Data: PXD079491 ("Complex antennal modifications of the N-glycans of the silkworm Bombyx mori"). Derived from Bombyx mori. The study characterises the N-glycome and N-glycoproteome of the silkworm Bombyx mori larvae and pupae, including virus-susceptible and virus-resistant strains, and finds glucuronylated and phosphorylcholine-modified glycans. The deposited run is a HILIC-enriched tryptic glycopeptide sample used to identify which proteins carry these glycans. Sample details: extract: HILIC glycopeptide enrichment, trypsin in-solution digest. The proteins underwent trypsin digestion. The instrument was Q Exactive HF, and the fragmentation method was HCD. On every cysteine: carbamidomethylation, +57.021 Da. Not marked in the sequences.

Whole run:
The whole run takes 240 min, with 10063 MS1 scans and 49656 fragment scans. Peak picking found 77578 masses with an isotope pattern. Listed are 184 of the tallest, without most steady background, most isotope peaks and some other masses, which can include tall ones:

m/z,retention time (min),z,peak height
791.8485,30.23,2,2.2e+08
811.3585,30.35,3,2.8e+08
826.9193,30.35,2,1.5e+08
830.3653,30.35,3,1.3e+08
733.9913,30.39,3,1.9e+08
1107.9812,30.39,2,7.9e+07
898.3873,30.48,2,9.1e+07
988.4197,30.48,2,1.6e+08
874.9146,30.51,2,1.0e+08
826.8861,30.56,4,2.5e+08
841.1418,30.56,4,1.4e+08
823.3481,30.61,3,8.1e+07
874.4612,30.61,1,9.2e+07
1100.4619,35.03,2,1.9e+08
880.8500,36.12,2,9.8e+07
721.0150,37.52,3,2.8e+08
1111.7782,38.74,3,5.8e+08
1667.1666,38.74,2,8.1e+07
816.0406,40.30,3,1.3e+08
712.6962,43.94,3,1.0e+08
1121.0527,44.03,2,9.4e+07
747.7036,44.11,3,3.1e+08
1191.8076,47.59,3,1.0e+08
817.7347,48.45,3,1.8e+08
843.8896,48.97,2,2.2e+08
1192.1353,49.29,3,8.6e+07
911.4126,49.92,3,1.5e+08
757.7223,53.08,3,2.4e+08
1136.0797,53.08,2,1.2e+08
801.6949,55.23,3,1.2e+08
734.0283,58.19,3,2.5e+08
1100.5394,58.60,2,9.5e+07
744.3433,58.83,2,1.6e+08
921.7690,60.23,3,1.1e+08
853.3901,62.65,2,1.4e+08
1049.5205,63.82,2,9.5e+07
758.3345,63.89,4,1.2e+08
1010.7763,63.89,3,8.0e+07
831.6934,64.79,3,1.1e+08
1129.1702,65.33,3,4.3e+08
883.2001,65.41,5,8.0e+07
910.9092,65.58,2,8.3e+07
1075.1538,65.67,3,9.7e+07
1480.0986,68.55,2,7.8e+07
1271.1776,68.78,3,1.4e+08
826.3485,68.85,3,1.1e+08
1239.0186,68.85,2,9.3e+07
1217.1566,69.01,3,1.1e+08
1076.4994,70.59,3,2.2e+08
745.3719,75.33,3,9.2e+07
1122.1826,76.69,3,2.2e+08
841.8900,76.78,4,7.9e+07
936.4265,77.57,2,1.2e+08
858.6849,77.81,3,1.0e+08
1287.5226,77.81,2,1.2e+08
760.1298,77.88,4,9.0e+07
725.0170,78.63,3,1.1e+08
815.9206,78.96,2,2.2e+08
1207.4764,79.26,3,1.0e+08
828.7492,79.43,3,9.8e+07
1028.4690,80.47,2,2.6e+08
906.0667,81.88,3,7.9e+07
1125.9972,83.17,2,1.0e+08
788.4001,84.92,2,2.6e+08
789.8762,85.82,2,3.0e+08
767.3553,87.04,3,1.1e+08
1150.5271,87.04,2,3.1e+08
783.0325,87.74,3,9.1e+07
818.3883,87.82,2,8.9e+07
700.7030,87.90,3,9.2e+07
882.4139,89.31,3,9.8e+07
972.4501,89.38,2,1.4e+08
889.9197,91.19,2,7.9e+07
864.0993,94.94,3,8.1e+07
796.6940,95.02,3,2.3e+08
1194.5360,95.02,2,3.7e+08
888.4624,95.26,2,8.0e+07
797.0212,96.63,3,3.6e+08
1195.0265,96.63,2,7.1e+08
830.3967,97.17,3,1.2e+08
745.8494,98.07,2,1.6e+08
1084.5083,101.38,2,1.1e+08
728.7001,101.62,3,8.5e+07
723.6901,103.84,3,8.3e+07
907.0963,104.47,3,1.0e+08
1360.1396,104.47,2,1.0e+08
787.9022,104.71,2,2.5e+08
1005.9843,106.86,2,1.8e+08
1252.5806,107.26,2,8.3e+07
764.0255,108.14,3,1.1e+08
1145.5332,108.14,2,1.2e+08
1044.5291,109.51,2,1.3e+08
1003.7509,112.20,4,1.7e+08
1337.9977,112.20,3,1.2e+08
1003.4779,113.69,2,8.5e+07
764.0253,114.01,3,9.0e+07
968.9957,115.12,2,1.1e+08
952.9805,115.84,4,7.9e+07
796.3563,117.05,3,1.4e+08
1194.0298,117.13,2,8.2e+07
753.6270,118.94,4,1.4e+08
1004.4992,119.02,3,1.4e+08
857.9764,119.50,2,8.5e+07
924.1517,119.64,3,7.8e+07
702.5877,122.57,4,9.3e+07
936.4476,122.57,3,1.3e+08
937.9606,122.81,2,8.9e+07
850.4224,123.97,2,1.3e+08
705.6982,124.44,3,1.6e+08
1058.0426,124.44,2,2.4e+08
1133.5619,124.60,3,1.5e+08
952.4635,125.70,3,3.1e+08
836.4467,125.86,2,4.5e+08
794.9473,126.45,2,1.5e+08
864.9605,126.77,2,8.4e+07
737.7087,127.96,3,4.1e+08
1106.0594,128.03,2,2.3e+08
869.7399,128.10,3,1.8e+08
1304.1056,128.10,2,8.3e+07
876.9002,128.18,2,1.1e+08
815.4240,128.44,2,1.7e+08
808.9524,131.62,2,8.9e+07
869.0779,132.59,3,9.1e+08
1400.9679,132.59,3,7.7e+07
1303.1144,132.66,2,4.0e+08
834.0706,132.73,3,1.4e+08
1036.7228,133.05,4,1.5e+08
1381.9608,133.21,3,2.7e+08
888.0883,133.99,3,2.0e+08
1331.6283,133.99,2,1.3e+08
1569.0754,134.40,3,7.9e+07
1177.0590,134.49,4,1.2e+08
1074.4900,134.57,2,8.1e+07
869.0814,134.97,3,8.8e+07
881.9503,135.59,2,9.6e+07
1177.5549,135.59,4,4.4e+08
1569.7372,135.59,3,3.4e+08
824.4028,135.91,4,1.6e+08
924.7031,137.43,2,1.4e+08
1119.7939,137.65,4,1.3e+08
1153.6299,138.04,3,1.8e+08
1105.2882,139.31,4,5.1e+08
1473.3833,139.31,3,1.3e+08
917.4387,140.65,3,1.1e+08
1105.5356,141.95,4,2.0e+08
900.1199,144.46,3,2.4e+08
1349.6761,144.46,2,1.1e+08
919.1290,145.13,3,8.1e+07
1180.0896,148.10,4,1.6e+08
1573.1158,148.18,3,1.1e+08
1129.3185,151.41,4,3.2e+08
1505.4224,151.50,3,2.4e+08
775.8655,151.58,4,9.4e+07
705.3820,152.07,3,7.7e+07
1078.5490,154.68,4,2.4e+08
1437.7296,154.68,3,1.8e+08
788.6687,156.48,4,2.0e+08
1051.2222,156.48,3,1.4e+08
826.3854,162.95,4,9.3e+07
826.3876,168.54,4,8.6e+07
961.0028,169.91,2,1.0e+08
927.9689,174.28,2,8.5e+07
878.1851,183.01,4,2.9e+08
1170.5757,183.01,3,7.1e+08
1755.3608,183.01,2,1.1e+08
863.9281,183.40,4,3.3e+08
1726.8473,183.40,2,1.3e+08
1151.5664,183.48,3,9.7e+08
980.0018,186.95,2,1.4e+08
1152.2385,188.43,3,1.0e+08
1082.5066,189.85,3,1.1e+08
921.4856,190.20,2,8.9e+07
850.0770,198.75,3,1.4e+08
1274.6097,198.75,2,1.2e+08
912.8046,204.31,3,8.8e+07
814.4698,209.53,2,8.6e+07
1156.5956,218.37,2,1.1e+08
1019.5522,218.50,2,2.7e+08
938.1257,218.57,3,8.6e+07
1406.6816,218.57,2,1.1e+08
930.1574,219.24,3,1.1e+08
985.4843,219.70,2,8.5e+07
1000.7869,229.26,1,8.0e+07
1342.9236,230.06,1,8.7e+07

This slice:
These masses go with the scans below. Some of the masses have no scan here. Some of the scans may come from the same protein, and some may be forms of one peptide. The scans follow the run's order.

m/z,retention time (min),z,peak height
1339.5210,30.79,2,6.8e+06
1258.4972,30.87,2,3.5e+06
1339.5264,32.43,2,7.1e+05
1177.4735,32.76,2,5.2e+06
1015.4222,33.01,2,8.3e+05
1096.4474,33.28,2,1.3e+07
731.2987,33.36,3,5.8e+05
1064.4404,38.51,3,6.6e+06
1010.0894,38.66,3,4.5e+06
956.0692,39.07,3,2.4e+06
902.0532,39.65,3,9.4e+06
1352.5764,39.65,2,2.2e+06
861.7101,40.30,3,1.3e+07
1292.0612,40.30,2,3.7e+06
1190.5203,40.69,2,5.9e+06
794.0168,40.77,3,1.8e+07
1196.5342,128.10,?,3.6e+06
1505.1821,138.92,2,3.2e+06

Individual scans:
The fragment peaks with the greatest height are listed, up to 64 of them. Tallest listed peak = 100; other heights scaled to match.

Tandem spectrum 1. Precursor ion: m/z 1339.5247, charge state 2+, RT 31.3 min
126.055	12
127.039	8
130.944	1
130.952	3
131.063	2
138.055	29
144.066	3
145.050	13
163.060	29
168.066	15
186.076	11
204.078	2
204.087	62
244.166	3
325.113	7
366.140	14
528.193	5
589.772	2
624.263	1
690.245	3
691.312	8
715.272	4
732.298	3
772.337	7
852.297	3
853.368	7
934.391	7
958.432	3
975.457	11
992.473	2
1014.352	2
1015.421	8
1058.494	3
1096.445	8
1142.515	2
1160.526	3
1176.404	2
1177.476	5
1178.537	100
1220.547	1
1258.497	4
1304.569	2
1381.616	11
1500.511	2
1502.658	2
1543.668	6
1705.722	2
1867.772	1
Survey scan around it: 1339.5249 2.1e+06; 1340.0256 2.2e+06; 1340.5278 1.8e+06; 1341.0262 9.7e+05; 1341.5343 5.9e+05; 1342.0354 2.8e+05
Matches: unknown

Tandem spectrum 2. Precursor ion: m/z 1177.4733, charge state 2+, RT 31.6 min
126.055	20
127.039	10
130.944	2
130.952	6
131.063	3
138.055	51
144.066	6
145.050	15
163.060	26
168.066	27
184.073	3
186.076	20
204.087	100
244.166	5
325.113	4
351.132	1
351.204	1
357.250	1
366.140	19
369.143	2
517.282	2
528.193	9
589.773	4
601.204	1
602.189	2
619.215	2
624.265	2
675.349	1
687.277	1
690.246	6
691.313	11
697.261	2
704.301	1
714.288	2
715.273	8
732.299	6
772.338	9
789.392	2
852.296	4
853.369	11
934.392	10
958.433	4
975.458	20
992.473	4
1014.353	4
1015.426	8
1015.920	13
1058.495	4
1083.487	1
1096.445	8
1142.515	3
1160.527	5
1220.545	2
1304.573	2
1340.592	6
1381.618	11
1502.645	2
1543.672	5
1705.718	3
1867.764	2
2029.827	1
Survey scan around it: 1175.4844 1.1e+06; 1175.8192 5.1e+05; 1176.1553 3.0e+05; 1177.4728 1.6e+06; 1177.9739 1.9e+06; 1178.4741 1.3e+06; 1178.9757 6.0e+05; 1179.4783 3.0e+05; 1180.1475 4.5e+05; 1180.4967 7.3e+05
Matches:
#1 ADN(+1378.48)GTCIPK, good
Protein: Zonadhesin-like (A0A8R2R4Q9)
Peak assignments:
126.055	20	?
127.039	10	?
130.944	2	?
130.952	6	?
131.063	3	?
138.055	51	oxonium HexNAc fragment
144.066	6	oxonium HexNAc fragment
145.050	15	?
163.060	26	?
168.066	27	oxonium HexNAc-2H2O
184.073	3	?
186.076	20	oxonium HexNAc-H2O
204.087	100	oxonium HexNAc
244.166	5	y2
325.113	4	?
351.132	1	?
351.204	1	?
357.250	1	y3
366.140	19	oxonium HexHexNAc
369.143	2	?
517.282	2	y4
528.193	9	oxonium Hex2HexNAc
589.773	4	Y1++
601.204	1	b6-H2O
602.189	2	b6-NH3
619.215	2	b6
624.265	2	?
675.349	1	y6
687.277	1	?
690.246	6	?
691.313	11	Y2++
697.261	2	?
704.301	1	a7
714.288	2	b7-H2O
715.273	8	b7-NH3
732.299	6	b7
772.338	9	Y3++
789.392	2	y7
852.296	4	?
853.369	11	Y4++
934.392	10	Y5++
958.433	4	?
975.458	20	Y0
992.473	4	?
1014.353	4	?
1015.426	8	?
1015.920	13	?
1058.495	4	?
1083.487	1	?
1096.445	8	?
1142.515	3	?
1160.527	5	?
1220.545	2	?
1304.573	2	?
1340.592	6	?
1381.618	11	Y2
1502.645	2	?
1543.672	5	Y3
1705.718	3	Y4
1867.764	2	Y5
2029.827	1	?

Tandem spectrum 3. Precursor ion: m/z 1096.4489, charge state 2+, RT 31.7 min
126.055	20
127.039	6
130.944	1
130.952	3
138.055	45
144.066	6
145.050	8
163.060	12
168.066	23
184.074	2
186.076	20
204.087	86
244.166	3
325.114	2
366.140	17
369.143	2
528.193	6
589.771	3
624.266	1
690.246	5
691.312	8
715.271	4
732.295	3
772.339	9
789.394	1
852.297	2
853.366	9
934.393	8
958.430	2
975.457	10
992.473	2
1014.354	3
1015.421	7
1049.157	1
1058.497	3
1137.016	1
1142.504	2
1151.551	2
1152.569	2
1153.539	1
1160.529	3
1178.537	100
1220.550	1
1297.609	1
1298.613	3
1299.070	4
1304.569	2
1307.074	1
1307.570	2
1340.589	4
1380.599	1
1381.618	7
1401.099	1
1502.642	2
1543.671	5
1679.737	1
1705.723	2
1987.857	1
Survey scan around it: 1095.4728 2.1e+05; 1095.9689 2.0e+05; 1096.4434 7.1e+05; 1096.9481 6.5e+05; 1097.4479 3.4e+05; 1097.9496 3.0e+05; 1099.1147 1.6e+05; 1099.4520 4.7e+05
Matches:
#1 ADN(+1216.42)GTCIPK, good
Protein: Zonadhesin-like (A0A8R2R4Q9)
Peak assignments:
126.055	20	?
127.039	6	?
130.944	1	?
130.952	3	?
138.055	45	oxonium HexNAc fragment
144.066	6	oxonium HexNAc fragment
145.050	8	?
163.060	12	?
168.066	23	oxonium HexNAc-2H2O
184.074	2	?
186.076	20	oxonium HexNAc-H2O
204.087	86	oxonium HexNAc
244.166	3	y2
325.114	2	?
366.140	17	oxonium HexHexNAc
369.143	2	?
528.193	6	oxonium Hex2HexNAc
589.771	3	Y1++
624.266	1	?
690.246	5	?
691.312	8	Y2++
715.271	4	b7-NH3
732.295	3	b7
772.339	9	Y3++
789.394	1	y7
852.297	2	?
853.366	9	Y4++
934.393	8	Y5++
958.430	2	?
975.457	10	Y0
992.473	2	?
1014.354	3	?
1015.421	7	?
1049.157	1	?
1058.497	3	?
1137.016	1	?
1142.504	2	?
1151.551	2	?
1152.569	2	?
1153.539	1	?
1160.529	3	?
1178.537	100	Y1
1220.550	1	?
1297.609	1	?
1298.613	3	?
1299.070	4	?
1304.569	2	?
1307.074	1	?
1307.570	2	?
1340.589	4	?
1380.599	1	?
1381.618	7	Y2
1401.099	1	?
1502.642	2	?
1543.671	5	Y3
1679.737	1	?
1705.723	2	Y4
1987.857	1	?

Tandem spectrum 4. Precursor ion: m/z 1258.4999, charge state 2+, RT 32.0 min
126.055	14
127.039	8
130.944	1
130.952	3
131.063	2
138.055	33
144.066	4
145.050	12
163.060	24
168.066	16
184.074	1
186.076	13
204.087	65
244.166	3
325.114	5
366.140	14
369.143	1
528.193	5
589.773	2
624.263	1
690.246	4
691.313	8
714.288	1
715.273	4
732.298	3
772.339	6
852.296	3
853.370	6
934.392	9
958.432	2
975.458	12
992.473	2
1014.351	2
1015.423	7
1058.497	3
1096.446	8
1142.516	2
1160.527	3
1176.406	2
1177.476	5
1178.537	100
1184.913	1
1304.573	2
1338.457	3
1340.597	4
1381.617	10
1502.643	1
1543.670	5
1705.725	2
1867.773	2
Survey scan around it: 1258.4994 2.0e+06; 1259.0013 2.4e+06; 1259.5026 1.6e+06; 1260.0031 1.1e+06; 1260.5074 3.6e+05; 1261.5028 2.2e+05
Matches: unassigned

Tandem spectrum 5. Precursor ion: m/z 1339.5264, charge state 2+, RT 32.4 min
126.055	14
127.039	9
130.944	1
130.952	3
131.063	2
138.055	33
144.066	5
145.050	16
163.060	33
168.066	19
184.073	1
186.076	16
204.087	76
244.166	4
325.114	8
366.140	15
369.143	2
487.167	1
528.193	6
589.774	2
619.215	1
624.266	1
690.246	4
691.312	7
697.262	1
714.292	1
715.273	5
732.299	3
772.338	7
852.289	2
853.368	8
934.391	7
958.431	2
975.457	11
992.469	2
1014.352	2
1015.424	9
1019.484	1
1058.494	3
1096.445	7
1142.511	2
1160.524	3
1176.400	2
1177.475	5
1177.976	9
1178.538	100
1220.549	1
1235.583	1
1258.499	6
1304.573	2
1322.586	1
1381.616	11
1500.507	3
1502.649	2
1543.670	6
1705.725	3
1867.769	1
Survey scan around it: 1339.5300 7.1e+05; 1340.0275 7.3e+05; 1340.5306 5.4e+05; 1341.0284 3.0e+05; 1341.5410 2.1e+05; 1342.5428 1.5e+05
Matches:
#1 ADN(+1702.58)GTCIPK, good
Protein: Zonadhesin-like (A0A8R2R4Q9)
Peak assignments:
126.055	14	?
127.039	9	?
130.944	1	?
130.952	3	?
131.063	2	?
138.055	33	oxonium HexNAc fragment
144.066	5	oxonium HexNAc fragment
145.050	16	?
163.060	33	?
168.066	19	oxonium HexNAc-2H2O
184.073	1	?
186.076	16	oxonium HexNAc-H2O
204.087	76	oxonium HexNAc
244.166	4	y2
325.114	8	?
366.140	15	oxonium HexHexNAc
369.143	2	?
487.167	1	?
528.193	6	oxonium Hex2HexNAc
589.774	2	Y1++
619.215	1	b6
624.266	1	?
690.246	4	?
691.312	7	Y2++
697.262	1	?
714.292	1	b7-H2O
715.273	5	b7-NH3
732.299	3	b7
772.338	7	Y3++
852.289	2	?
853.368	8	Y4++
934.391	7	Y5++
958.431	2	?
975.457	11	Y0
992.469	2	?
1014.352	2	?
1015.424	9	?
1019.484	1	?
1058.494	3	?
1096.445	7	?
1142.511	2	?
1160.524	3	?
1176.400	2	?
1177.475	5	?
1177.976	9	?
1178.538	100	Y1
1220.549	1	?
1235.583	1	?
1258.499	6	?
1304.573	2	?
1322.586	1	?
1381.616	11	Y2
1500.507	3	?
1502.649	2	?
1543.670	6	Y3
1705.725	3	Y4
1867.769	1	Y5

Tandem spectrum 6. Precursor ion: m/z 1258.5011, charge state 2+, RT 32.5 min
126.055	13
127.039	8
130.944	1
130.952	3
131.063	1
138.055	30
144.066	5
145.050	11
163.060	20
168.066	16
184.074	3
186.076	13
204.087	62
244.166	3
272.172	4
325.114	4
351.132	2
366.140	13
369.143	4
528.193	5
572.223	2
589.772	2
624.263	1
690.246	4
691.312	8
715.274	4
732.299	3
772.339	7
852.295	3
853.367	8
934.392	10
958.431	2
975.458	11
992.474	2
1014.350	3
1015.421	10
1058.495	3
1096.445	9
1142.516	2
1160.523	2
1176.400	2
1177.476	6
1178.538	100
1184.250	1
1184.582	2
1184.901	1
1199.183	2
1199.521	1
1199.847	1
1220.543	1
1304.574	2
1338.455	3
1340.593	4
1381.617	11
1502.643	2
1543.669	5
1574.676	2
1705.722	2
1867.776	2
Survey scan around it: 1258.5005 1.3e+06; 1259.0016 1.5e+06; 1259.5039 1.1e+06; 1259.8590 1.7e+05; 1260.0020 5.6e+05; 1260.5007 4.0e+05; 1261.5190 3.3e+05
Matches: unidentified

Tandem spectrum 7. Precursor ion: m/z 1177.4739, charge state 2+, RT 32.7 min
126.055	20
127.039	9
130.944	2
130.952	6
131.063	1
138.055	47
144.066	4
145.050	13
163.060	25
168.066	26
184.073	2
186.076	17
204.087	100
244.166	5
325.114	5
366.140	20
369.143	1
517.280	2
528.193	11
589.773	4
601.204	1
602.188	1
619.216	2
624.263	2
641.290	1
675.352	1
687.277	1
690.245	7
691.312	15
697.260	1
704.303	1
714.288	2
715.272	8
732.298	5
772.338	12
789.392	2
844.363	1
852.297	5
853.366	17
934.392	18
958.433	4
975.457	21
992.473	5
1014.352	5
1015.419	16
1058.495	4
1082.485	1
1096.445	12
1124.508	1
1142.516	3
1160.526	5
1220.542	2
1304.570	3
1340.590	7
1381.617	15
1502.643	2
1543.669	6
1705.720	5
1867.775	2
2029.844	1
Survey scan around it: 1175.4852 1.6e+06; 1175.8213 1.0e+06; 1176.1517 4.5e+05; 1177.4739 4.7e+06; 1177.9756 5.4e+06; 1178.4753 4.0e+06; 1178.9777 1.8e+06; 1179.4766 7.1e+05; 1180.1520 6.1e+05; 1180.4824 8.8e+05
Matches:
#1 ADN(+1378.48)GTCIPK, good
Protein: Zonadhesin-like (A0A8R2R4Q9)
Peak assignments:
126.055	20	?
127.039	9	?
130.944	2	?
130.952	6	?
131.063	1	?
138.055	47	oxonium HexNAc fragment
144.066	4	oxonium HexNAc fragment
145.050	13	?
163.060	25	?
168.066	26	oxonium HexNAc-2H2O
184.073	2	?
186.076	17	oxonium HexNAc-H2O
204.087	100	oxonium HexNAc
244.166	5	y2
325.114	5	?
366.140	20	oxonium HexHexNAc
369.143	1	?
517.280	2	y4
528.193	11	oxonium Hex2HexNAc
589.773	4	Y1++
601.204	1	b6-H2O
602.188	1	b6-NH3
619.216	2	b6
624.263	2	?
641.290	1	?
675.352	1	y6
687.277	1	?
690.245	7	?
691.312	15	Y2++
697.260	1	?
704.303	1	a7
714.288	2	b7-H2O
715.272	8	b7-NH3
732.298	5	b7
772.338	12	Y3++
789.392	2	y7
844.363	1	?
852.297	5	?
853.366	17	Y4++
934.392	18	Y5++
958.433	4	?
975.457	21	Y0
992.473	5	?
1014.352	5	?
1015.419	16	?
1058.495	4	?
1082.485	1	?
1096.445	12	?
1124.508	1	?
1142.516	3	?
1160.526	5	?
1220.542	2	?
1304.570	3	?
1340.590	7	?
1381.617	15	Y2
1502.643	2	?
1543.669	6	Y3
1705.720	5	Y4
1867.775	2	Y5
2029.844	1	?

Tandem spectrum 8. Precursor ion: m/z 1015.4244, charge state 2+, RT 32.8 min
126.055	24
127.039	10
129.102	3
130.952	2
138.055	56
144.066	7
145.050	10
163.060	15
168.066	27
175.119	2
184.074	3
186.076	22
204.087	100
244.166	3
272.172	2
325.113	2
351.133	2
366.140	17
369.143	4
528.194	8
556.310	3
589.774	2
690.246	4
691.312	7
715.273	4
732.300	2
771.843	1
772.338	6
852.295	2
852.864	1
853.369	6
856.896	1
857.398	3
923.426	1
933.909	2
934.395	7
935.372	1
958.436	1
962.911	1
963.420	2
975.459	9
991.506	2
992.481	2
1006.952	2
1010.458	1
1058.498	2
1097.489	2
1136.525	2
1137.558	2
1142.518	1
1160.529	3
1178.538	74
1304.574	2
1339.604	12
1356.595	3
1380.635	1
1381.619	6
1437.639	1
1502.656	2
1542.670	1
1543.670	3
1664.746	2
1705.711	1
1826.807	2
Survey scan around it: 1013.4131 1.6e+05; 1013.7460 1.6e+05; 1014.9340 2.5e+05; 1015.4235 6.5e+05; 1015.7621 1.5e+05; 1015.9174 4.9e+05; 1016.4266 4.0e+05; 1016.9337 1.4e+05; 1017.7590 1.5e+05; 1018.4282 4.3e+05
Matches: no reliable match

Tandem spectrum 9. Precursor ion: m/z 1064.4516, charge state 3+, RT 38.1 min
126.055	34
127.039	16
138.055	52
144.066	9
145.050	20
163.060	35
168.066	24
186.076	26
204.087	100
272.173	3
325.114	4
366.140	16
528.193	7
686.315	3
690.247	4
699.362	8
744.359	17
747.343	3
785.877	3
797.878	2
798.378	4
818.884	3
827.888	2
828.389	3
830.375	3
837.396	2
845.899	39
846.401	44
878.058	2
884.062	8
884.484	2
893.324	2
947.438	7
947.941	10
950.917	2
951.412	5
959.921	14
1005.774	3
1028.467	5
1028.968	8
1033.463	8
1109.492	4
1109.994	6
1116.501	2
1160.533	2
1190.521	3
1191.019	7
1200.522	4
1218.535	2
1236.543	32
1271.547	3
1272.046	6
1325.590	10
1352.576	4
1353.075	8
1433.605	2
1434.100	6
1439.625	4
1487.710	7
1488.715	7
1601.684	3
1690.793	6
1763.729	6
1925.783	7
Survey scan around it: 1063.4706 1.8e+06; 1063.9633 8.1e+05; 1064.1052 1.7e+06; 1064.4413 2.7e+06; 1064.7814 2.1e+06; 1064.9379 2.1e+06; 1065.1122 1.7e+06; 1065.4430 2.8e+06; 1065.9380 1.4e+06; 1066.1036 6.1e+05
Matches:
#1 NCSEIGKPVACPR with an N-glycan of about 1703 Da, composition not settled, taking the precursor as the M+1 isotope peak, good
Protein: Zonadhesin-like (A0A8R2R4Q9)
Peak assignments:
126.055	34	?
127.039	16	?
138.055	52	oxonium HexNAc fragment
144.066	9	oxonium HexNAc fragment
145.050	20	?
163.060	35	?
168.066	24	oxonium HexNAc-2H2O
186.076	26	oxonium HexNAc-H2O
204.087	100	oxonium HexNAc
272.173	3	y2
325.114	4	?
366.140	16	oxonium HexHexNAc
528.193	7	oxonium Hex2HexNAc
686.315	3	?
690.247	4	?
699.362	8	y6
744.359	17	Y0++
747.343	3	?
785.877	3	?
797.878	2	?
798.378	4	?
818.884	3	?
827.888	2	?
828.389	3	?
830.375	3	?
837.396	2	?
845.899	39	Y1++
846.401	44	Y1++ iso1
878.058	2	?
884.062	8	?
884.484	2	y8
893.324	2	?
947.438	7	Y2++
947.941	10	Y2++ iso1
950.917	2	?
951.412	5	?
959.921	14	?
1005.774	3	?
1028.467	5	Y3++
1028.968	8	Y3++ iso1
1033.463	8	?
1109.492	4	Y4++
1109.994	6	Y4++ iso1
1116.501	2	?
1160.533	2	?
1190.521	3	Y5++
1191.019	7	Y5++ iso1
1200.522	4	?
1218.535	2	?
1236.543	32	?
1271.547	3	?
1272.046	6	?
1325.590	10	?
1352.576	4	?
1353.075	8	?
1433.605	2	?
1434.100	6	?
1439.625	4	?
1487.710	7	Y0
1488.715	7	Y0 iso1
1601.684	3	?
1690.793	6	Y1
1763.729	6	?
1925.783	7	?

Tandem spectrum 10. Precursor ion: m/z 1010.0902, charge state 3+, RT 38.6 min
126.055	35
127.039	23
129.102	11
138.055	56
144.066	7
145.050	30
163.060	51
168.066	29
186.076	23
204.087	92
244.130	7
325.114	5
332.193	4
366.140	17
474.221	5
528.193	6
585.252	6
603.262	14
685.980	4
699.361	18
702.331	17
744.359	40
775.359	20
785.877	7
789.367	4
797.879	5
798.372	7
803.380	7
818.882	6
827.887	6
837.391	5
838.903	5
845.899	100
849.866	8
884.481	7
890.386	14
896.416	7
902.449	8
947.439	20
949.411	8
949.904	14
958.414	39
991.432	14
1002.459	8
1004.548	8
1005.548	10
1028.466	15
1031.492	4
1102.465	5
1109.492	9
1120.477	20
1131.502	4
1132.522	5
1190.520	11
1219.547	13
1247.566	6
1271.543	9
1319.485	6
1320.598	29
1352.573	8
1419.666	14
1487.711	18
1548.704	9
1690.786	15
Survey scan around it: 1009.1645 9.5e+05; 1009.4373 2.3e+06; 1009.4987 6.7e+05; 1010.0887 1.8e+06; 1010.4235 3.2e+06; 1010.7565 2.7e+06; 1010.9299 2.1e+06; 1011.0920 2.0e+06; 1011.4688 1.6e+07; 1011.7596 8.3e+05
Matches: not identified

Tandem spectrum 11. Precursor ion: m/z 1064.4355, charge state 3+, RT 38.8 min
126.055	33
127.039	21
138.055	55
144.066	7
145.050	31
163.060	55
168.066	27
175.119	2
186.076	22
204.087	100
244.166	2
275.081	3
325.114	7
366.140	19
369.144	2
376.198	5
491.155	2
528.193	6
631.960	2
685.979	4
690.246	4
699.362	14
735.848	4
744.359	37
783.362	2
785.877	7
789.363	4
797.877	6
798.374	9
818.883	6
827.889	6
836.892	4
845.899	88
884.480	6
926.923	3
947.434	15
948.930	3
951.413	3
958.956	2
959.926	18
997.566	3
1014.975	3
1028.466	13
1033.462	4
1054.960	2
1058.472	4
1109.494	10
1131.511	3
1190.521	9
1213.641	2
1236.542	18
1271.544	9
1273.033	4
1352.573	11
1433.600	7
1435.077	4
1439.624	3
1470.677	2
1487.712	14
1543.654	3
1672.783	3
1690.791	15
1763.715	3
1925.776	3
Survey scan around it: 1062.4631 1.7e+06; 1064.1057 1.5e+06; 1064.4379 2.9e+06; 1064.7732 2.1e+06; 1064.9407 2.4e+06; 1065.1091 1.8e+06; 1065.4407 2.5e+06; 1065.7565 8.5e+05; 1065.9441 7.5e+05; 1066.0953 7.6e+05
Matches:
#1 N(+1702.58)CSEIGKPVACPR at M+1, good
Protein: Zonadhesin-like (A0A8R2R4Q9)
Peak assignments:
126.055	33	?
127.039	21	?
138.055	55	oxonium HexNAc fragment
144.066	7	oxonium HexNAc fragment
145.050	31	?
163.060	55	?
168.066	27	oxonium HexNAc-2H2O
175.119	2	y1
186.076	22	oxonium HexNAc-H2O
204.087	100	oxonium HexNAc
244.166	2	?
275.081	3	b2
325.114	7	?
366.140	19	oxonium HexHexNAc
369.144	2	?
376.198	5	?
491.155	2	b4
528.193	6	oxonium Hex2HexNAc
631.960	2	Y2+++
685.979	4	Y3+++
690.246	4	?
699.362	14	y6
735.848	4	?
744.359	37	Y0++
783.362	2	?
785.877	7	?
789.363	4	b7
797.877	6	?
798.374	9	?
818.883	6	?
827.889	6	?
836.892	4	?
845.899	88	Y1++
884.480	6	y8
926.923	3	?
947.434	15	Y2++
948.930	3	?
951.413	3	?
958.956	2	?
959.926	18	?
997.566	3	y9
1014.975	3	?
1028.466	13	Y3++
1033.462	4	?
1054.960	2	?
1058.472	4	?
1109.494	10	Y4++
1131.511	3	?
1190.521	9	Y5++
1213.641	2	y11
1236.542	18	?
1271.544	9	?
1273.033	4	?
1352.573	11	?
1433.600	7	?
1435.077	4	?
1439.624	3	?
1470.677	2	?
1487.712	14	Y0
1543.654	3	?
1672.783	3	?
1690.791	15	Y1
1763.715	3	?
1925.776	3	?

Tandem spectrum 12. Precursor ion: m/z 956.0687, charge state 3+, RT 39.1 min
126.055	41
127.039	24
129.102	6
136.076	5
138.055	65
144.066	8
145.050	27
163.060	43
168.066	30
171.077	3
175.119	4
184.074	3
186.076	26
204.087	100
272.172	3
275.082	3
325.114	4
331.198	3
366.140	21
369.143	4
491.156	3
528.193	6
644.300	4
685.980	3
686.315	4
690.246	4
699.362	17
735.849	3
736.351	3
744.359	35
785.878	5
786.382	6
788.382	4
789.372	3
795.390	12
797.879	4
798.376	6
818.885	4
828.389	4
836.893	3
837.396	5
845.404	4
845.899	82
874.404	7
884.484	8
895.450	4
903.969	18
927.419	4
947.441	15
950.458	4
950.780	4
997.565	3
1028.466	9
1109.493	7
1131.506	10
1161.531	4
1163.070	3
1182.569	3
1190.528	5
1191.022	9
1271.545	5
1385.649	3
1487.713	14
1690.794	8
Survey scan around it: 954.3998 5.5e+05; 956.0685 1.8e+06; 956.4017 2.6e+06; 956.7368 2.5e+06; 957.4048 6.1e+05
Matches:
#1 N(+1378.48)CSEIGKPVACPR, good
Protein: Zonadhesin-like (A0A8R2R4Q9)
Peak assignments:
126.055	41	?
127.039	24	?
129.102	6	?
136.076	5	?
138.055	65	oxonium HexNAc fragment
144.066	8	oxonium HexNAc fragment
145.050	27	?
163.060	43	?
168.066	30	oxonium HexNAc-2H2O
171.077	3	?
175.119	4	y1
184.074	3	?
186.076	26	oxonium HexNAc-H2O
204.087	100	oxonium HexNAc
272.172	3	y2
275.082	3	b2
325.114	4	?
331.198	3	?
366.140	21	oxonium HexHexNAc
369.143	4	?
491.156	3	b4
528.193	6	oxonium Hex2HexNAc
644.300	4	?
685.980	3	Y3+++
686.315	4	Y3+++ iso1
690.246	4	?
699.362	17	y6
735.849	3	?
736.351	3	?
744.359	35	Y0++
785.878	5	?
786.382	6	?
788.382	4	?
789.372	3	?
795.390	12	?
797.879	4	?
798.376	6	?
818.885	4	?
828.389	4	?
836.893	3	?
837.396	5	?
845.404	4	?
845.899	82	Y1++
874.404	7	?
884.484	8	y8
895.450	4	?
903.969	18	?
927.419	4	?
947.441	15	Y2++
950.458	4	?
950.780	4	?
997.565	3	y9
1028.466	9	Y3++
1109.493	7	Y4++
1131.506	10	?
1161.531	4	?
1163.070	3	?
1182.569	3	?
1190.528	5	Y5++
1191.022	9	Y5++ iso1
1271.545	5	?
1385.649	3	?
1487.713	14	Y0
1690.794	8	Y1

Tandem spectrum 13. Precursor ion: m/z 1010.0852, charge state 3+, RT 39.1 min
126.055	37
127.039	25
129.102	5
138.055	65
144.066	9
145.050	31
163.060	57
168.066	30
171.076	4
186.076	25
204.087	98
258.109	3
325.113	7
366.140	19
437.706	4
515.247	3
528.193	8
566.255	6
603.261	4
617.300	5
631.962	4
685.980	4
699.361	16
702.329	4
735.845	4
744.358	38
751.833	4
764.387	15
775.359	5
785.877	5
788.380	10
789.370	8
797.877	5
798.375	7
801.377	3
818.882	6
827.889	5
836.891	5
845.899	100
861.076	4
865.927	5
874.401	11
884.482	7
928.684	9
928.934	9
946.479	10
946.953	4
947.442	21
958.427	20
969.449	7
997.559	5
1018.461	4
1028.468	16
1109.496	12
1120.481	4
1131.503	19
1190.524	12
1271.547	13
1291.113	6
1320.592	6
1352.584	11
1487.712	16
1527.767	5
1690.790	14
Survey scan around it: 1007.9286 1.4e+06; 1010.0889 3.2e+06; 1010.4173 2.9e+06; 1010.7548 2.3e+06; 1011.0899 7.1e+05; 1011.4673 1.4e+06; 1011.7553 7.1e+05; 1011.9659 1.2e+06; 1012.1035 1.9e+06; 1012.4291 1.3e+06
Matches:
#1 N(+1540.53)CSEIGKPVACPR, good
Protein: Zonadhesin-like (A0A8R2R4Q9)
Peak assignments:
126.055	37	?
127.039	25	?
129.102	5	?
138.055	65	oxonium HexNAc fragment
144.066	9	oxonium HexNAc fragment
145.050	31	?
163.060	57	?
168.066	30	oxonium HexNAc-2H2O
171.076	4	?
186.076	25	oxonium HexNAc-H2O
204.087	98	oxonium HexNAc
258.109	3	?
325.113	7	?
366.140	19	oxonium HexHexNAc
437.706	4	?
515.247	3	?
528.193	8	oxonium Hex2HexNAc
566.255	6	?
603.261	4	?
617.300	5	?
631.962	4	Y2+++
685.980	4	Y3+++
699.361	16	y6
702.329	4	?
735.845	4	?
744.358	38	Y0++
751.833	4	?
764.387	15	?
775.359	5	?
785.877	5	?
788.380	10	?
789.370	8	b7
797.877	5	?
798.375	7	?
801.377	3	?
818.882	6	?
827.889	5	?
836.891	5	?
845.899	100	Y1++
861.076	4	?
865.927	5	?
874.401	11	?
884.482	7	y8
928.684	9	?
928.934	9	?
946.479	10	?
946.953	4	?
947.442	21	Y2++
958.427	20	?
969.449	7	?
997.559	5	y9
1018.461	4	?
1028.468	16	Y3++
1109.496	12	Y4++
1120.481	4	?
1131.503	19	?
1190.524	12	Y5++
1271.547	13	?
1291.113	6	?
1320.592	6	?
1352.584	11	?
1487.712	16	Y0
1527.767	5	?
1690.790	14	Y1

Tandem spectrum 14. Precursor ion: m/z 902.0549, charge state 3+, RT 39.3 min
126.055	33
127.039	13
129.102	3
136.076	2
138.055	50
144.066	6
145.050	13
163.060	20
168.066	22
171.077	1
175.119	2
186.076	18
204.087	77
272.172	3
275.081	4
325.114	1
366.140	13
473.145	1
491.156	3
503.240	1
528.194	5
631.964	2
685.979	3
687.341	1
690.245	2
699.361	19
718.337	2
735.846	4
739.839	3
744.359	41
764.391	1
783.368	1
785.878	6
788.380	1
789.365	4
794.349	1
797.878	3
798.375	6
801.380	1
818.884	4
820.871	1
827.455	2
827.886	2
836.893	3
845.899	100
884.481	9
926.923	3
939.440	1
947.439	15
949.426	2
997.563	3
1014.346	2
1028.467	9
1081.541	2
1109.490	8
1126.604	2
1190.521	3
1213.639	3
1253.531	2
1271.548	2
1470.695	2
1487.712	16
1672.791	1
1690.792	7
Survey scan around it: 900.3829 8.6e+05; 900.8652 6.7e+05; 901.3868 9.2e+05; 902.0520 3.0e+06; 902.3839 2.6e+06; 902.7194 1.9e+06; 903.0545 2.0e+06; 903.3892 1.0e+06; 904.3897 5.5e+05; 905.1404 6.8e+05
Matches:
#1 N(+1216.42)CSEIGKPVACPR, good
Protein: Zonadhesin-like (A0A8R2R4Q9)
Peak assignments:
126.055	33	?
127.039	13	?
129.102	3	?
136.076	2	?
138.055	50	oxonium HexNAc fragment
144.066	6	oxonium HexNAc fragment
145.050	13	?
163.060	20	?
168.066	22	oxonium HexNAc-2H2O
171.077	1	?
175.119	2	y1
186.076	18	oxonium HexNAc-H2O
204.087	77	oxonium HexNAc
272.172	3	y2
275.081	4	b2
325.114	1	?
366.140	13	oxonium HexHexNAc
473.145	1	b4-H2O
491.156	3	b4
503.240	1	y4
528.194	5	oxonium Hex2HexNAc
631.964	2	Y2+++
685.979	3	Y3+++
687.341	1	y12++
690.245	2	?
699.361	19	y6
718.337	2	?
735.846	4	?
739.839	3	?
744.359	41	Y0++
764.391	1	?
783.368	1	?
785.878	6	?
788.380	1	?
789.365	4	b7
794.349	1	?
797.878	3	?
798.375	6	?
801.380	1	?
818.884	4	?
820.871	1	?
827.455	2	y7
827.886	2	?
836.893	3	?
845.899	100	Y1++
884.481	9	y8
926.923	3	?
939.440	1	?
947.439	15	Y2++
949.426	2	?
997.563	3	y9
1014.346	2	?
1028.467	9	Y3++
1081.541	2	?
1109.490	8	Y4++
1126.604	2	y10
1190.521	3	Y5++
1213.639	3	y11
1253.531	2	?
1271.548	2	?
1470.695	2	?
1487.712	16	Y0
1672.791	1	?
1690.792	7	Y1

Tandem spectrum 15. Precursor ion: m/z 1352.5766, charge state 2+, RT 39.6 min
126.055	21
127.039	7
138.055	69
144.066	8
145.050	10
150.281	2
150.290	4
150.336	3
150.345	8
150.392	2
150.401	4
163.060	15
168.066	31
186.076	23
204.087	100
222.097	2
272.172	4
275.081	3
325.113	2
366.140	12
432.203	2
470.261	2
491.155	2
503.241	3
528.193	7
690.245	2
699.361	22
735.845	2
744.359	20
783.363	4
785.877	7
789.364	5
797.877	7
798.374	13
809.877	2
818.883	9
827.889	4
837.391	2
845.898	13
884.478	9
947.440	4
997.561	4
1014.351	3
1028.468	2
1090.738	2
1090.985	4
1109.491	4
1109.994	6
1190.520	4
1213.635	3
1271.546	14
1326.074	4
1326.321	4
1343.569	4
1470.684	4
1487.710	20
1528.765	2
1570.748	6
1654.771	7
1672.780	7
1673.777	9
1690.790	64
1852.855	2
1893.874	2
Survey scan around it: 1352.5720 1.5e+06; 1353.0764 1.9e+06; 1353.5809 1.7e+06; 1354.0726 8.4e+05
Matches:
#1 N(+1216.42)CSEIGKPVACPR, good
Protein: Zonadhesin-like (A0A8R2R4Q9)
Peak assignments:
126.055	21	?
127.039	7	?
138.055	69	oxonium HexNAc fragment
144.066	8	oxonium HexNAc fragment
145.050	10	?
150.281	2	?
150.290	4	?
150.336	3	?
150.345	8	?
150.392	2	?
150.401	4	?
163.060	15	?
168.066	31	oxonium HexNAc-2H2O
186.076	23	oxonium HexNAc-H2O
204.087	100	oxonium HexNAc
222.097	2	?
272.172	4	y2
275.081	3	b2
325.113	2	?
366.140	12	oxonium HexHexNAc
432.203	2	y3
470.261	2	?
491.155	2	b4
503.241	3	y4
528.193	7	oxonium Hex2HexNAc
690.245	2	?
699.361	22	y6
735.845	2	?
744.359	20	Y0++
783.363	4	?
785.877	7	?
789.364	5	b7
797.877	7	?
798.374	13	?
809.877	2	?
818.883	9	?
827.889	4	?
837.391	2	?
845.898	13	Y1++
884.478	9	y8
947.440	4	Y2++
997.561	4	y9
1014.351	3	?
1028.468	2	Y3++
1090.738	2	?
1090.985	4	?
1109.491	4	Y4++
1109.994	6	Y4++ iso1
1190.520	4	Y5++
1213.635	3	y11
1271.546	14	?
1326.074	4	?
1326.321	4	?
1343.569	4	?
1470.684	4	?
1487.710	20	Y0
1528.765	2	?
1570.748	6	?
1654.771	7	?
1672.780	7	?
1673.777	9	?
1690.790	64	Y1
1852.855	2	?
1893.874	2	Y2

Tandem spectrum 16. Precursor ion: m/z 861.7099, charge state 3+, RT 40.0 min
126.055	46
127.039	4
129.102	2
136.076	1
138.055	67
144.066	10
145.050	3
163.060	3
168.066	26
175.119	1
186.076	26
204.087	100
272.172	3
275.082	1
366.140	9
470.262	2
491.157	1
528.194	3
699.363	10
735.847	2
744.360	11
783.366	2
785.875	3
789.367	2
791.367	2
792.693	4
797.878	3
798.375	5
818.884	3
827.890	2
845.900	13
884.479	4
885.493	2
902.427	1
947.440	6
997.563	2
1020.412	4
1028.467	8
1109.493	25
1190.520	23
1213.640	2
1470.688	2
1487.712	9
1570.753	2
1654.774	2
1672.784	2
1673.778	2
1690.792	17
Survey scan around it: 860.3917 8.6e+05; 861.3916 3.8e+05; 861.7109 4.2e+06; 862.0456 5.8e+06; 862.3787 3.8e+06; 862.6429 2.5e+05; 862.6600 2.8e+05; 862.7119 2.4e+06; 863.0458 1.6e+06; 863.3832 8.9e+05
Matches:
#1 N(+1095.40)CSEIGKPVACPR, good
Protein: Zonadhesin-like (A0A8R2R4Q9)
Peak assignments:
126.055	46	?
127.039	4	?
129.102	2	?
136.076	1	?
138.055	67	oxonium HexNAc fragment
144.066	10	oxonium HexNAc fragment
145.050	3	?
163.060	3	?
168.066	26	oxonium HexNAc-2H2O
175.119	1	y1
186.076	26	oxonium HexNAc-H2O
204.087	100	oxonium HexNAc
272.172	3	y2
275.082	1	b2
366.140	9	oxonium HexHexNAc
470.262	2	?
491.157	1	b4
528.194	3	oxonium Hex2HexNAc
699.363	10	y6
735.847	2	?
744.360	11	Y0++
783.366	2	?
785.875	3	?
789.367	2	?
791.367	2	?
792.693	4	?
797.878	3	?
798.375	5	?
818.884	3	?
827.890	2	?
845.900	13	Y1++
884.479	4	y8
885.493	2	?
902.427	1	?
947.440	6	Y2++
997.563	2	y9
1020.412	4	?
1028.467	8	Y3++
1109.493	25	Y4++
1190.520	23	Y5++
1213.640	2	y11
1470.688	2	?
1487.712	9	Y0
1570.753	2	?
1654.774	2	?
1672.784	2	?
1673.778	2	?
1690.792	17	Y1

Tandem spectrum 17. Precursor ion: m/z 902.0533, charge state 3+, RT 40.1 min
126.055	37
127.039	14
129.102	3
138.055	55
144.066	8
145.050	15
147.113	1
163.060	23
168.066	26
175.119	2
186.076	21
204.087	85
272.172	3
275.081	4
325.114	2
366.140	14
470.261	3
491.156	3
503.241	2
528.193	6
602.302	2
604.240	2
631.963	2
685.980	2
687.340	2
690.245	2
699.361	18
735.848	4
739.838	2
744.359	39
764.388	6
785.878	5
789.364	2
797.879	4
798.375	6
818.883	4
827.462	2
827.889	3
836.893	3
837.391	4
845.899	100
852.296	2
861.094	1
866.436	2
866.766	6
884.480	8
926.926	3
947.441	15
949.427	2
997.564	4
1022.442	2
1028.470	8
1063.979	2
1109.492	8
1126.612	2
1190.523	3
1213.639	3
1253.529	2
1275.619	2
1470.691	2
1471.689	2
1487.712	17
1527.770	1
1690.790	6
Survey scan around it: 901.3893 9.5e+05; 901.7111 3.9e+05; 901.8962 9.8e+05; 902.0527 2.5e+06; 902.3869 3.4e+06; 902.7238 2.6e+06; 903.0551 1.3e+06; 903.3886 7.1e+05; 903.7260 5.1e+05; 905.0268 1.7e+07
Matches:
#1 N(+1216.42)CSEIGKPVACPR, good
Protein: Zonadhesin-like (A0A8R2R4Q9)
Peak assignments:
126.055	37	?
127.039	14	?
129.102	3	?
138.055	55	oxonium HexNAc fragment
144.066	8	oxonium HexNAc fragment
145.050	15	?
147.113	1	?
163.060	23	?
168.066	26	oxonium HexNAc-2H2O
175.119	2	y1
186.076	21	oxonium HexNAc-H2O
204.087	85	oxonium HexNAc
272.172	3	y2
275.081	4	b2
325.114	2	?
366.140	14	oxonium HexHexNAc
470.261	3	?
491.156	3	b4
503.241	2	y4
528.193	6	oxonium Hex2HexNAc
602.302	2	?
604.240	2	b5
631.963	2	Y2+++
685.980	2	Y3+++
687.340	2	y12++
690.245	2	?
699.361	18	y6
735.848	4	?
739.838	2	?
744.359	39	Y0++
764.388	6	?
785.878	5	?
789.364	2	b7
797.879	4	?
798.375	6	?
818.883	4	?
827.462	2	y7
827.889	3	?
836.893	3	?
837.391	4	?
845.899	100	Y1++
852.296	2	?
861.094	1	?
866.436	2	?
866.766	6	?
884.480	8	y8
926.926	3	?
947.441	15	Y2++
949.427	2	?
997.564	4	y9
1022.442	2	?
1028.470	8	Y3++
1063.979	2	?
1109.492	8	Y4++
1126.612	2	y10
1190.523	3	Y5++
1213.639	3	y11
1253.529	2	?
1275.619	2	?
1470.691	2	?
1471.689	2	?
1487.712	17	Y0
1527.770	1	?
1690.790	6	Y1

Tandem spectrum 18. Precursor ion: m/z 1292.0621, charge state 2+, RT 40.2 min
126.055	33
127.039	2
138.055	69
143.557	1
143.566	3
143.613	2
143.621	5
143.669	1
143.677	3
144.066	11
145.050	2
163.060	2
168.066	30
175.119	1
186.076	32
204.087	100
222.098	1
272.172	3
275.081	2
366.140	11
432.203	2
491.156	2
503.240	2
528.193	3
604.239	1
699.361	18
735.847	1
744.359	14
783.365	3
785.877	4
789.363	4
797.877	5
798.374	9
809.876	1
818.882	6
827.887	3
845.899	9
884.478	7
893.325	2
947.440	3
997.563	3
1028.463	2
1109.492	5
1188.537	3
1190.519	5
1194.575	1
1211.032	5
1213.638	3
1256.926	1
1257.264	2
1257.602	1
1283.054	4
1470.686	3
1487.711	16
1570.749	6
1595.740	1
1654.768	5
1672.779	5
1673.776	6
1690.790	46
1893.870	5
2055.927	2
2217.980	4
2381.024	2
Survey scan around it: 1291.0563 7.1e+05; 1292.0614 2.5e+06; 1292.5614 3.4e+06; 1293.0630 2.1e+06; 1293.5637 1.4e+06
Matches:
#1 N(+1095.40)CSEIGKPVACPR, good
Protein: Zonadhesin-like (A0A8R2R4Q9)
Peak assignments:
126.055	33	?
127.039	2	?
138.055	69	oxonium HexNAc fragment
143.557	1	?
143.566	3	?
143.613	2	?
143.621	5	?
143.669	1	?
143.677	3	?
144.066	11	oxonium HexNAc fragment
145.050	2	?
163.060	2	?
168.066	30	oxonium HexNAc-2H2O
175.119	1	y1
186.076	32	oxonium HexNAc-H2O
204.087	100	oxonium HexNAc
222.098	1	?
272.172	3	y2
275.081	2	b2
366.140	11	oxonium HexHexNAc
432.203	2	y3
491.156	2	b4
503.240	2	y4
528.193	3	oxonium Hex2HexNAc
604.239	1	b5
699.361	18	y6
735.847	1	?
744.359	14	Y0++
783.365	3	?
785.877	4	?
789.363	4	b7
797.877	5	?
798.374	9	?
809.876	1	?
818.882	6	?
827.887	3	?
845.899	9	Y1++
884.478	7	y8
893.325	2	?
947.440	3	Y2++
997.563	3	y9
1028.463	2	Y3++
1109.492	5	Y4++
1188.537	3	?
1190.519	5	Y5++
1194.575	1	?
1211.032	5	?
1213.638	3	y11
1256.926	1	?
1257.264	2	?
1257.602	1	?
1283.054	4	?
1470.686	3	?
1487.711	16	Y0
1570.749	6	?
1595.740	1	?
1654.768	5	?
1672.779	5	?
1673.776	6	?
1690.790	46	Y1
1893.870	5	Y2
2055.927	2	Y3
2217.980	4	Y4
2381.024	2	?

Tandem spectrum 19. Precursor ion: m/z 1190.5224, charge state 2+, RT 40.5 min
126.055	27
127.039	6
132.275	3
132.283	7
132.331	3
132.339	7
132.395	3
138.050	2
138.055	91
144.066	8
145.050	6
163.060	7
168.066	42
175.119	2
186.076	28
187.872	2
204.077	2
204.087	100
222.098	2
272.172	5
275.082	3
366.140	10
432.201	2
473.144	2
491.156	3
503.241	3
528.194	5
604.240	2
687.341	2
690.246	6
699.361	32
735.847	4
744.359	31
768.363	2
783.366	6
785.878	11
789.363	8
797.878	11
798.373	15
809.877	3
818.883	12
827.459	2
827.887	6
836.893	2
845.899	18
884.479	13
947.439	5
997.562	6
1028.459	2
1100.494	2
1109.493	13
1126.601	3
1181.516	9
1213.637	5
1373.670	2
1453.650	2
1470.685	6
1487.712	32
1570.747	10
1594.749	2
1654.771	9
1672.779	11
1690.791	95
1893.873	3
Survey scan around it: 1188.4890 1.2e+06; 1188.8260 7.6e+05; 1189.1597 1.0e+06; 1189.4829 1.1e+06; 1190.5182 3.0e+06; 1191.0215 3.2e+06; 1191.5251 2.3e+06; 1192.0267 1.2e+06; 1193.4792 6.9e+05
Matches:
#1 N(+892.32)CSEIGKPVACPR, good
Protein: Zonadhesin-like (A0A8R2R4Q9)
Peak assignments:
126.055	27	?
127.039	6	?
132.275	3	?
132.283	7	?
132.331	3	?
132.339	7	?
132.395	3	?
138.050	2	?
138.055	91	oxonium HexNAc fragment
144.066	8	oxonium HexNAc fragment
145.050	6	?
163.060	7	?
168.066	42	oxonium HexNAc-2H2O
175.119	2	y1
186.076	28	oxonium HexNAc-H2O
187.872	2	?
204.077	2	?
204.087	100	oxonium HexNAc
222.098	2	?
272.172	5	y2
275.082	3	b2
366.140	10	oxonium HexHexNAc
432.201	2	y3
473.144	2	b4-H2O
491.156	3	b4
503.241	3	y4
528.194	5	oxonium Hex2HexNAc
604.240	2	b5
687.341	2	y12++
690.246	6	?
699.361	32	y6
735.847	4	?
744.359	31	Y0++
768.363	2	?
783.366	6	?
785.878	11	?
789.363	8	b7
797.878	11	?
798.373	15	?
809.877	3	?
818.883	12	?
827.459	2	y7
827.887	6	?
836.893	2	?
845.899	18	Y1++
884.479	13	y8
947.439	5	Y2++
997.562	6	y9
1028.459	2	Y3++
1100.494	2	?
1109.493	13	Y4++
1126.601	3	y10
1181.516	9	?
1213.637	5	y11
1373.670	2	y12
1453.650	2	?
1470.685	6	?
1487.712	32	Y0
1570.747	10	?
1594.749	2	?
1654.771	9	?
1672.779	11	?
1690.791	95	Y1
1893.873	3	Y2

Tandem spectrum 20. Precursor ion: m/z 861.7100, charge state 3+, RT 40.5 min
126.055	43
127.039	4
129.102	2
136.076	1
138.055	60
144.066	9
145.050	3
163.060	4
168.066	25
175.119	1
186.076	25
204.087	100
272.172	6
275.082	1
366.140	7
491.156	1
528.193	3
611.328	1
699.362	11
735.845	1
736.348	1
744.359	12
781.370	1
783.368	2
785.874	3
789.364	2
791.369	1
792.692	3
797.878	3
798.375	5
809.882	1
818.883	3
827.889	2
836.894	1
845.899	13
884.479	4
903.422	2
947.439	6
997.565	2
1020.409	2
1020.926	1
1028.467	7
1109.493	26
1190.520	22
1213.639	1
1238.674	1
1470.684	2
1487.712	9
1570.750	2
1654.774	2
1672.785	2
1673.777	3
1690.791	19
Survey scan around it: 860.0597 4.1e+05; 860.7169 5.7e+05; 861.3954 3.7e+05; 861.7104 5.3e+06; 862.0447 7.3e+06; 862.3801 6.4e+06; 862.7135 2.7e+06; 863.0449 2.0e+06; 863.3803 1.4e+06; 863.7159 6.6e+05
Matches:
#1 N(+1095.40)CSEIGKPVACPR, good
Protein: Zonadhesin-like (A0A8R2R4Q9)
Peak assignments:
126.055	43	?
127.039	4	?
129.102	2	?
136.076	1	?
138.055	60	oxonium HexNAc fragment
144.066	9	oxonium HexNAc fragment
145.050	3	?
163.060	4	?
168.066	25	oxonium HexNAc-2H2O
175.119	1	y1
186.076	25	oxonium HexNAc-H2O
204.087	100	oxonium HexNAc
272.172	6	y2
275.082	1	b2
366.140	7	oxonium HexHexNAc
491.156	1	b4
528.193	3	oxonium Hex2HexNAc
611.328	1	?
699.362	11	y6
735.845	1	?
736.348	1	?
744.359	12	Y0++
781.370	1	?
783.368	2	?
785.874	3	?
789.364	2	b7
791.369	1	?
792.692	3	?
797.878	3	?
798.375	5	?
809.882	1	?
818.883	3	?
827.889	2	?
836.894	1	?
845.899	13	Y1++
884.479	4	y8
903.422	2	?
947.439	6	Y2++
997.565	2	y9
1020.409	2	?
1020.926	1	?
1028.467	7	Y3++
1109.493	26	Y4++
1190.520	22	Y5++
1213.639	1	y11
1238.674	1	?
1470.684	2	?
1487.712	9	Y0
1570.750	2	?
1654.774	2	?
1672.785	2	?
1673.777	3	?
1690.791	19	Y1

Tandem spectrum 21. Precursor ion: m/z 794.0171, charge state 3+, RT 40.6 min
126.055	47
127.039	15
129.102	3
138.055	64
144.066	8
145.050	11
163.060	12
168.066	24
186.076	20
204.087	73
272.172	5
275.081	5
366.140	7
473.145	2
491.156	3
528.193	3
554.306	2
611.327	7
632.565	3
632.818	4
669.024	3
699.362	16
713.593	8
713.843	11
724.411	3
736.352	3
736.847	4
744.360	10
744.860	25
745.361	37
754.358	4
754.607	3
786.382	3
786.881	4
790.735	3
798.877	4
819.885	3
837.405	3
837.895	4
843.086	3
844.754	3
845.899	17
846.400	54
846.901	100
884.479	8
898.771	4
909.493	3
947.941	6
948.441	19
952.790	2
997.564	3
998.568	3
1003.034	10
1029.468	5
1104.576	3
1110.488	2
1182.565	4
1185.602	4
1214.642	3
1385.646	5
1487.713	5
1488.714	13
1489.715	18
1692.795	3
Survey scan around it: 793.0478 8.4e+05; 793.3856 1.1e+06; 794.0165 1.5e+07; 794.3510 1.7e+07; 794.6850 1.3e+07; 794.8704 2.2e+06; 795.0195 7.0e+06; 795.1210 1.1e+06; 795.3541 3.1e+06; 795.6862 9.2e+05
Matches:
#1 N(+892.32)CSEIGKPVACPR, good
Protein: Zonadhesin-like (A0A8R2R4Q9)
Peak assignments:
126.055	47	?
127.039	15	?
129.102	3	?
138.055	64	oxonium HexNAc fragment
144.066	8	oxonium HexNAc fragment
145.050	11	?
163.060	12	?
168.066	24	oxonium HexNAc-2H2O
186.076	20	oxonium HexNAc-H2O
204.087	73	oxonium HexNAc
272.172	5	y2
275.081	5	b2
366.140	7	oxonium HexHexNAc
473.145	2	b4-H2O
491.156	3	b4
528.193	3	oxonium Hex2HexNAc
554.306	2	?
611.327	7	?
632.565	3	?
632.818	4	?
669.024	3	?
699.362	16	y6
713.593	8	?
713.843	11	?
724.411	3	?
736.352	3	?
736.847	4	?
744.360	10	Y0++
744.860	25	?
745.361	37	?
754.358	4	?
754.607	3	?
786.382	3	?
786.881	4	?
790.735	3	?
798.877	4	?
819.885	3	?
837.405	3	?
837.895	4	?
843.086	3	?
844.754	3	?
845.899	17	Y1++
846.400	54	?
846.901	100	?
884.479	8	y8
898.771	4	?
909.493	3	?
947.941	6	?
948.441	19	?
952.790	2	?
997.564	3	y9
998.568	3	y9 iso1
1003.034	10	?
1029.468	5	?
1104.576	3	?
1110.488	2	?
1182.565	4	?
1185.602	4	?
1214.642	3	?
1385.646	5	?
1487.713	5	Y0
1488.714	13	?
1489.715	18	?
1692.795	3	?

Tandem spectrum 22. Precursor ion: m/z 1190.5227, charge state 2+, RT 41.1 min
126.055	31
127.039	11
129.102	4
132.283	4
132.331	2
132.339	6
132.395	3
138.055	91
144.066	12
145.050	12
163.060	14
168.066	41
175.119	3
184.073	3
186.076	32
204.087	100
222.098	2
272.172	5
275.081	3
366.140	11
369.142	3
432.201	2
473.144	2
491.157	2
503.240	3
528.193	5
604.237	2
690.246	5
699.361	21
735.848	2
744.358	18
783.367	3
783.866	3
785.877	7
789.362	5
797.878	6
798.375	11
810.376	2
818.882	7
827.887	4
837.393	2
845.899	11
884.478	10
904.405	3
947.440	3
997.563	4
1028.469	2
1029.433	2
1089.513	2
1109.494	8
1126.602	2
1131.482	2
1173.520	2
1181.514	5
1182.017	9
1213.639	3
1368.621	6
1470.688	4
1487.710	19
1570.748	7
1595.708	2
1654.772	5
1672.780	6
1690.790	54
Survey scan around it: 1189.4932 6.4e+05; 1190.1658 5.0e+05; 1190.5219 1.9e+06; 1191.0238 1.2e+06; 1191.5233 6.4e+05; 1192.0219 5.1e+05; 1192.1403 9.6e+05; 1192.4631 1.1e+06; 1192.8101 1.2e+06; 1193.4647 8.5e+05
Matches:
#1 N(+892.32)CSEIGKPVACPR, good
Protein: Zonadhesin-like (A0A8R2R4Q9)
Peak assignments:
126.055	31	?
127.039	11	?
129.102	4	?
132.283	4	?
132.331	2	?
132.339	6	?
132.395	3	?
138.055	91	oxonium HexNAc fragment
144.066	12	oxonium HexNAc fragment
145.050	12	?
163.060	14	?
168.066	41	oxonium HexNAc-2H2O
175.119	3	y1
184.073	3	?
186.076	32	oxonium HexNAc-H2O
204.087	100	oxonium HexNAc
222.098	2	?
272.172	5	y2
275.081	3	b2
366.140	11	oxonium HexHexNAc
369.142	3	?
432.201	2	y3
473.144	2	b4-H2O
491.157	2	b4
503.240	3	y4
528.193	5	oxonium Hex2HexNAc
604.237	2	b5
690.246	5	?
699.361	21	y6
735.848	2	?
744.358	18	Y0++
783.367	3	?
783.866	3	?
785.877	7	?
789.362	5	b7
797.878	6	?
798.375	11	?
810.376	2	?
818.882	7	?
827.887	4	?
837.393	2	?
845.899	11	Y1++
884.478	10	y8
904.405	3	?
947.440	3	Y2++
997.563	4	y9
1028.469	2	Y3++
1029.433	2	?
1089.513	2	?
1109.494	8	Y4++
1126.602	2	y10
1131.482	2	?
1173.520	2	?
1181.514	5	?
1182.017	9	?
1213.639	3	y11
1368.621	6	?
1470.688	4	?
1487.710	19	Y0
1570.748	7	?
1595.708	2	?
1654.772	5	?
1672.780	6	?
1690.790	54	Y1

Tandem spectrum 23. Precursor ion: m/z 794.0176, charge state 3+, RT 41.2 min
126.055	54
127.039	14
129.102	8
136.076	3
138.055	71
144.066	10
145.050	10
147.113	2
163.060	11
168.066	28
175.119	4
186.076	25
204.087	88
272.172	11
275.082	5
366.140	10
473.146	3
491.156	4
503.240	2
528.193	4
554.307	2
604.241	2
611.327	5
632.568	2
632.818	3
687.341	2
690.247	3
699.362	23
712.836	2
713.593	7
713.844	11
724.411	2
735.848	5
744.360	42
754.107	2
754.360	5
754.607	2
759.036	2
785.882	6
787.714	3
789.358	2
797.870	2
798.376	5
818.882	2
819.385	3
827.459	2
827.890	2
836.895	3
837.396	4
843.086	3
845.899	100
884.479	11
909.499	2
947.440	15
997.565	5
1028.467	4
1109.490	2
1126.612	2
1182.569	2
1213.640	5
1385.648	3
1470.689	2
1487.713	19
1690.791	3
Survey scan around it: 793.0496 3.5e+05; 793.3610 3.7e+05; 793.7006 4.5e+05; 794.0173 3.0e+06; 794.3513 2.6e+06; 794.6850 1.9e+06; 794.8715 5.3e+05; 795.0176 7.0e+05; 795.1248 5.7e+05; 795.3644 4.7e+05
Matches:
#1 N(+892.32)CSEIGKPVACPR, good
Protein: Zonadhesin-like (A0A8R2R4Q9)
Peak assignments:
126.055	54	?
127.039	14	?
129.102	8	?
136.076	3	?
138.055	71	oxonium HexNAc fragment
144.066	10	oxonium HexNAc fragment
145.050	10	?
147.113	2	?
163.060	11	?
168.066	28	oxonium HexNAc-2H2O
175.119	4	y1
186.076	25	oxonium HexNAc-H2O
204.087	88	oxonium HexNAc
272.172	11	y2
275.082	5	b2
366.140	10	oxonium HexHexNAc
473.146	3	b4-H2O
491.156	4	b4
503.240	2	y4
528.193	4	oxonium Hex2HexNAc
554.307	2	?
604.241	2	b5
611.327	5	?
632.568	2	?
632.818	3	?
687.341	2	y12++
690.247	3	?
699.362	23	y6
712.836	2	?
713.593	7	?
713.844	11	?
724.411	2	?
735.848	5	?
744.360	42	Y0++
754.107	2	?
754.360	5	?
754.607	2	?
759.036	2	?
785.882	6	?
787.714	3	?
789.358	2	b7
797.870	2	?
798.376	5	?
818.882	2	?
819.385	3	?
827.459	2	y7
827.890	2	?
836.895	3	?
837.396	4	?
843.086	3	?
845.899	100	Y1++
884.479	11	y8
909.499	2	?
947.440	15	Y2++
997.565	5	y9
1028.467	4	Y3++
1109.490	2	Y4++
1126.612	2	y10
1182.569	2	?
1213.640	5	y11
1385.648	3	?
1470.689	2	?
1487.713	19	Y0
1690.791	3	Y1

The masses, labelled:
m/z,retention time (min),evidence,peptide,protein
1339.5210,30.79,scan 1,unknown,-
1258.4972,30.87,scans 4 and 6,unknown,-
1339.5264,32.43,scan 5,ADN(+1702.58)GTCIPK,Zonadhesin-like (A0A8R2R4Q9)
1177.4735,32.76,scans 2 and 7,ADN(+1378.48)GTCIPK,Zonadhesin-like (A0A8R2R4Q9)
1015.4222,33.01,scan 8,unknown,-
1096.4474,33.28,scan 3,ADN(+1216.42)GTCIPK,Zonadhesin-like (A0A8R2R4Q9)
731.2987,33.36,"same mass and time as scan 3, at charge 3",ADN(+1216.42)GTCIPK,Zonadhesin-like (A0A8R2R4Q9)
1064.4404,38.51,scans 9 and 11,"NCSEIGKPVACPR plus an N-glycan near 1703 Da; its composition is open, taking the precursor as the M+1 isotope peak",Zonadhesin-like (A0A8R2R4Q9)
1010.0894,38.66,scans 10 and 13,N(+1540.53)CSEIGKPVACPR,Zonadhesin-like (A0A8R2R4Q9)
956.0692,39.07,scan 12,N(+1378.48)CSEIGKPVACPR,Zonadhesin-like (A0A8R2R4Q9)
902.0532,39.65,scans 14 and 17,N(+1216.42)CSEIGKPVACPR,Zonadhesin-like (A0A8R2R4Q9)
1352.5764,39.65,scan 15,N(+1216.42)CSEIGKPVACPR,Zonadhesin-like (A0A8R2R4Q9)
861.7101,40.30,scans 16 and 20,N(+1095.40)CSEIGKPVACPR,Zonadhesin-like (A0A8R2R4Q9)
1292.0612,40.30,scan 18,N(+1095.40)CSEIGKPVACPR,Zonadhesin-like (A0A8R2R4Q9)
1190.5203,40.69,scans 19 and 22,N(+892.32)CSEIGKPVACPR,Zonadhesin-like (A0A8R2R4Q9)
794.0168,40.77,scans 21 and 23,N(+892.32)CSEIGKPVACPR,Zonadhesin-like (A0A8R2R4Q9)
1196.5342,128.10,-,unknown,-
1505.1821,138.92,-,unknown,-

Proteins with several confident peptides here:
- Scans 2, 3, 5, 7, 9, 11, 12, 13, 14, 15, 16, 17, 18, 19, 20, 21, 22 and 23: 2 peptides of Zonadhesin-like (A0A8R2R4Q9). These scans cover residues 158-170 and 189-197 of its 3973 residues.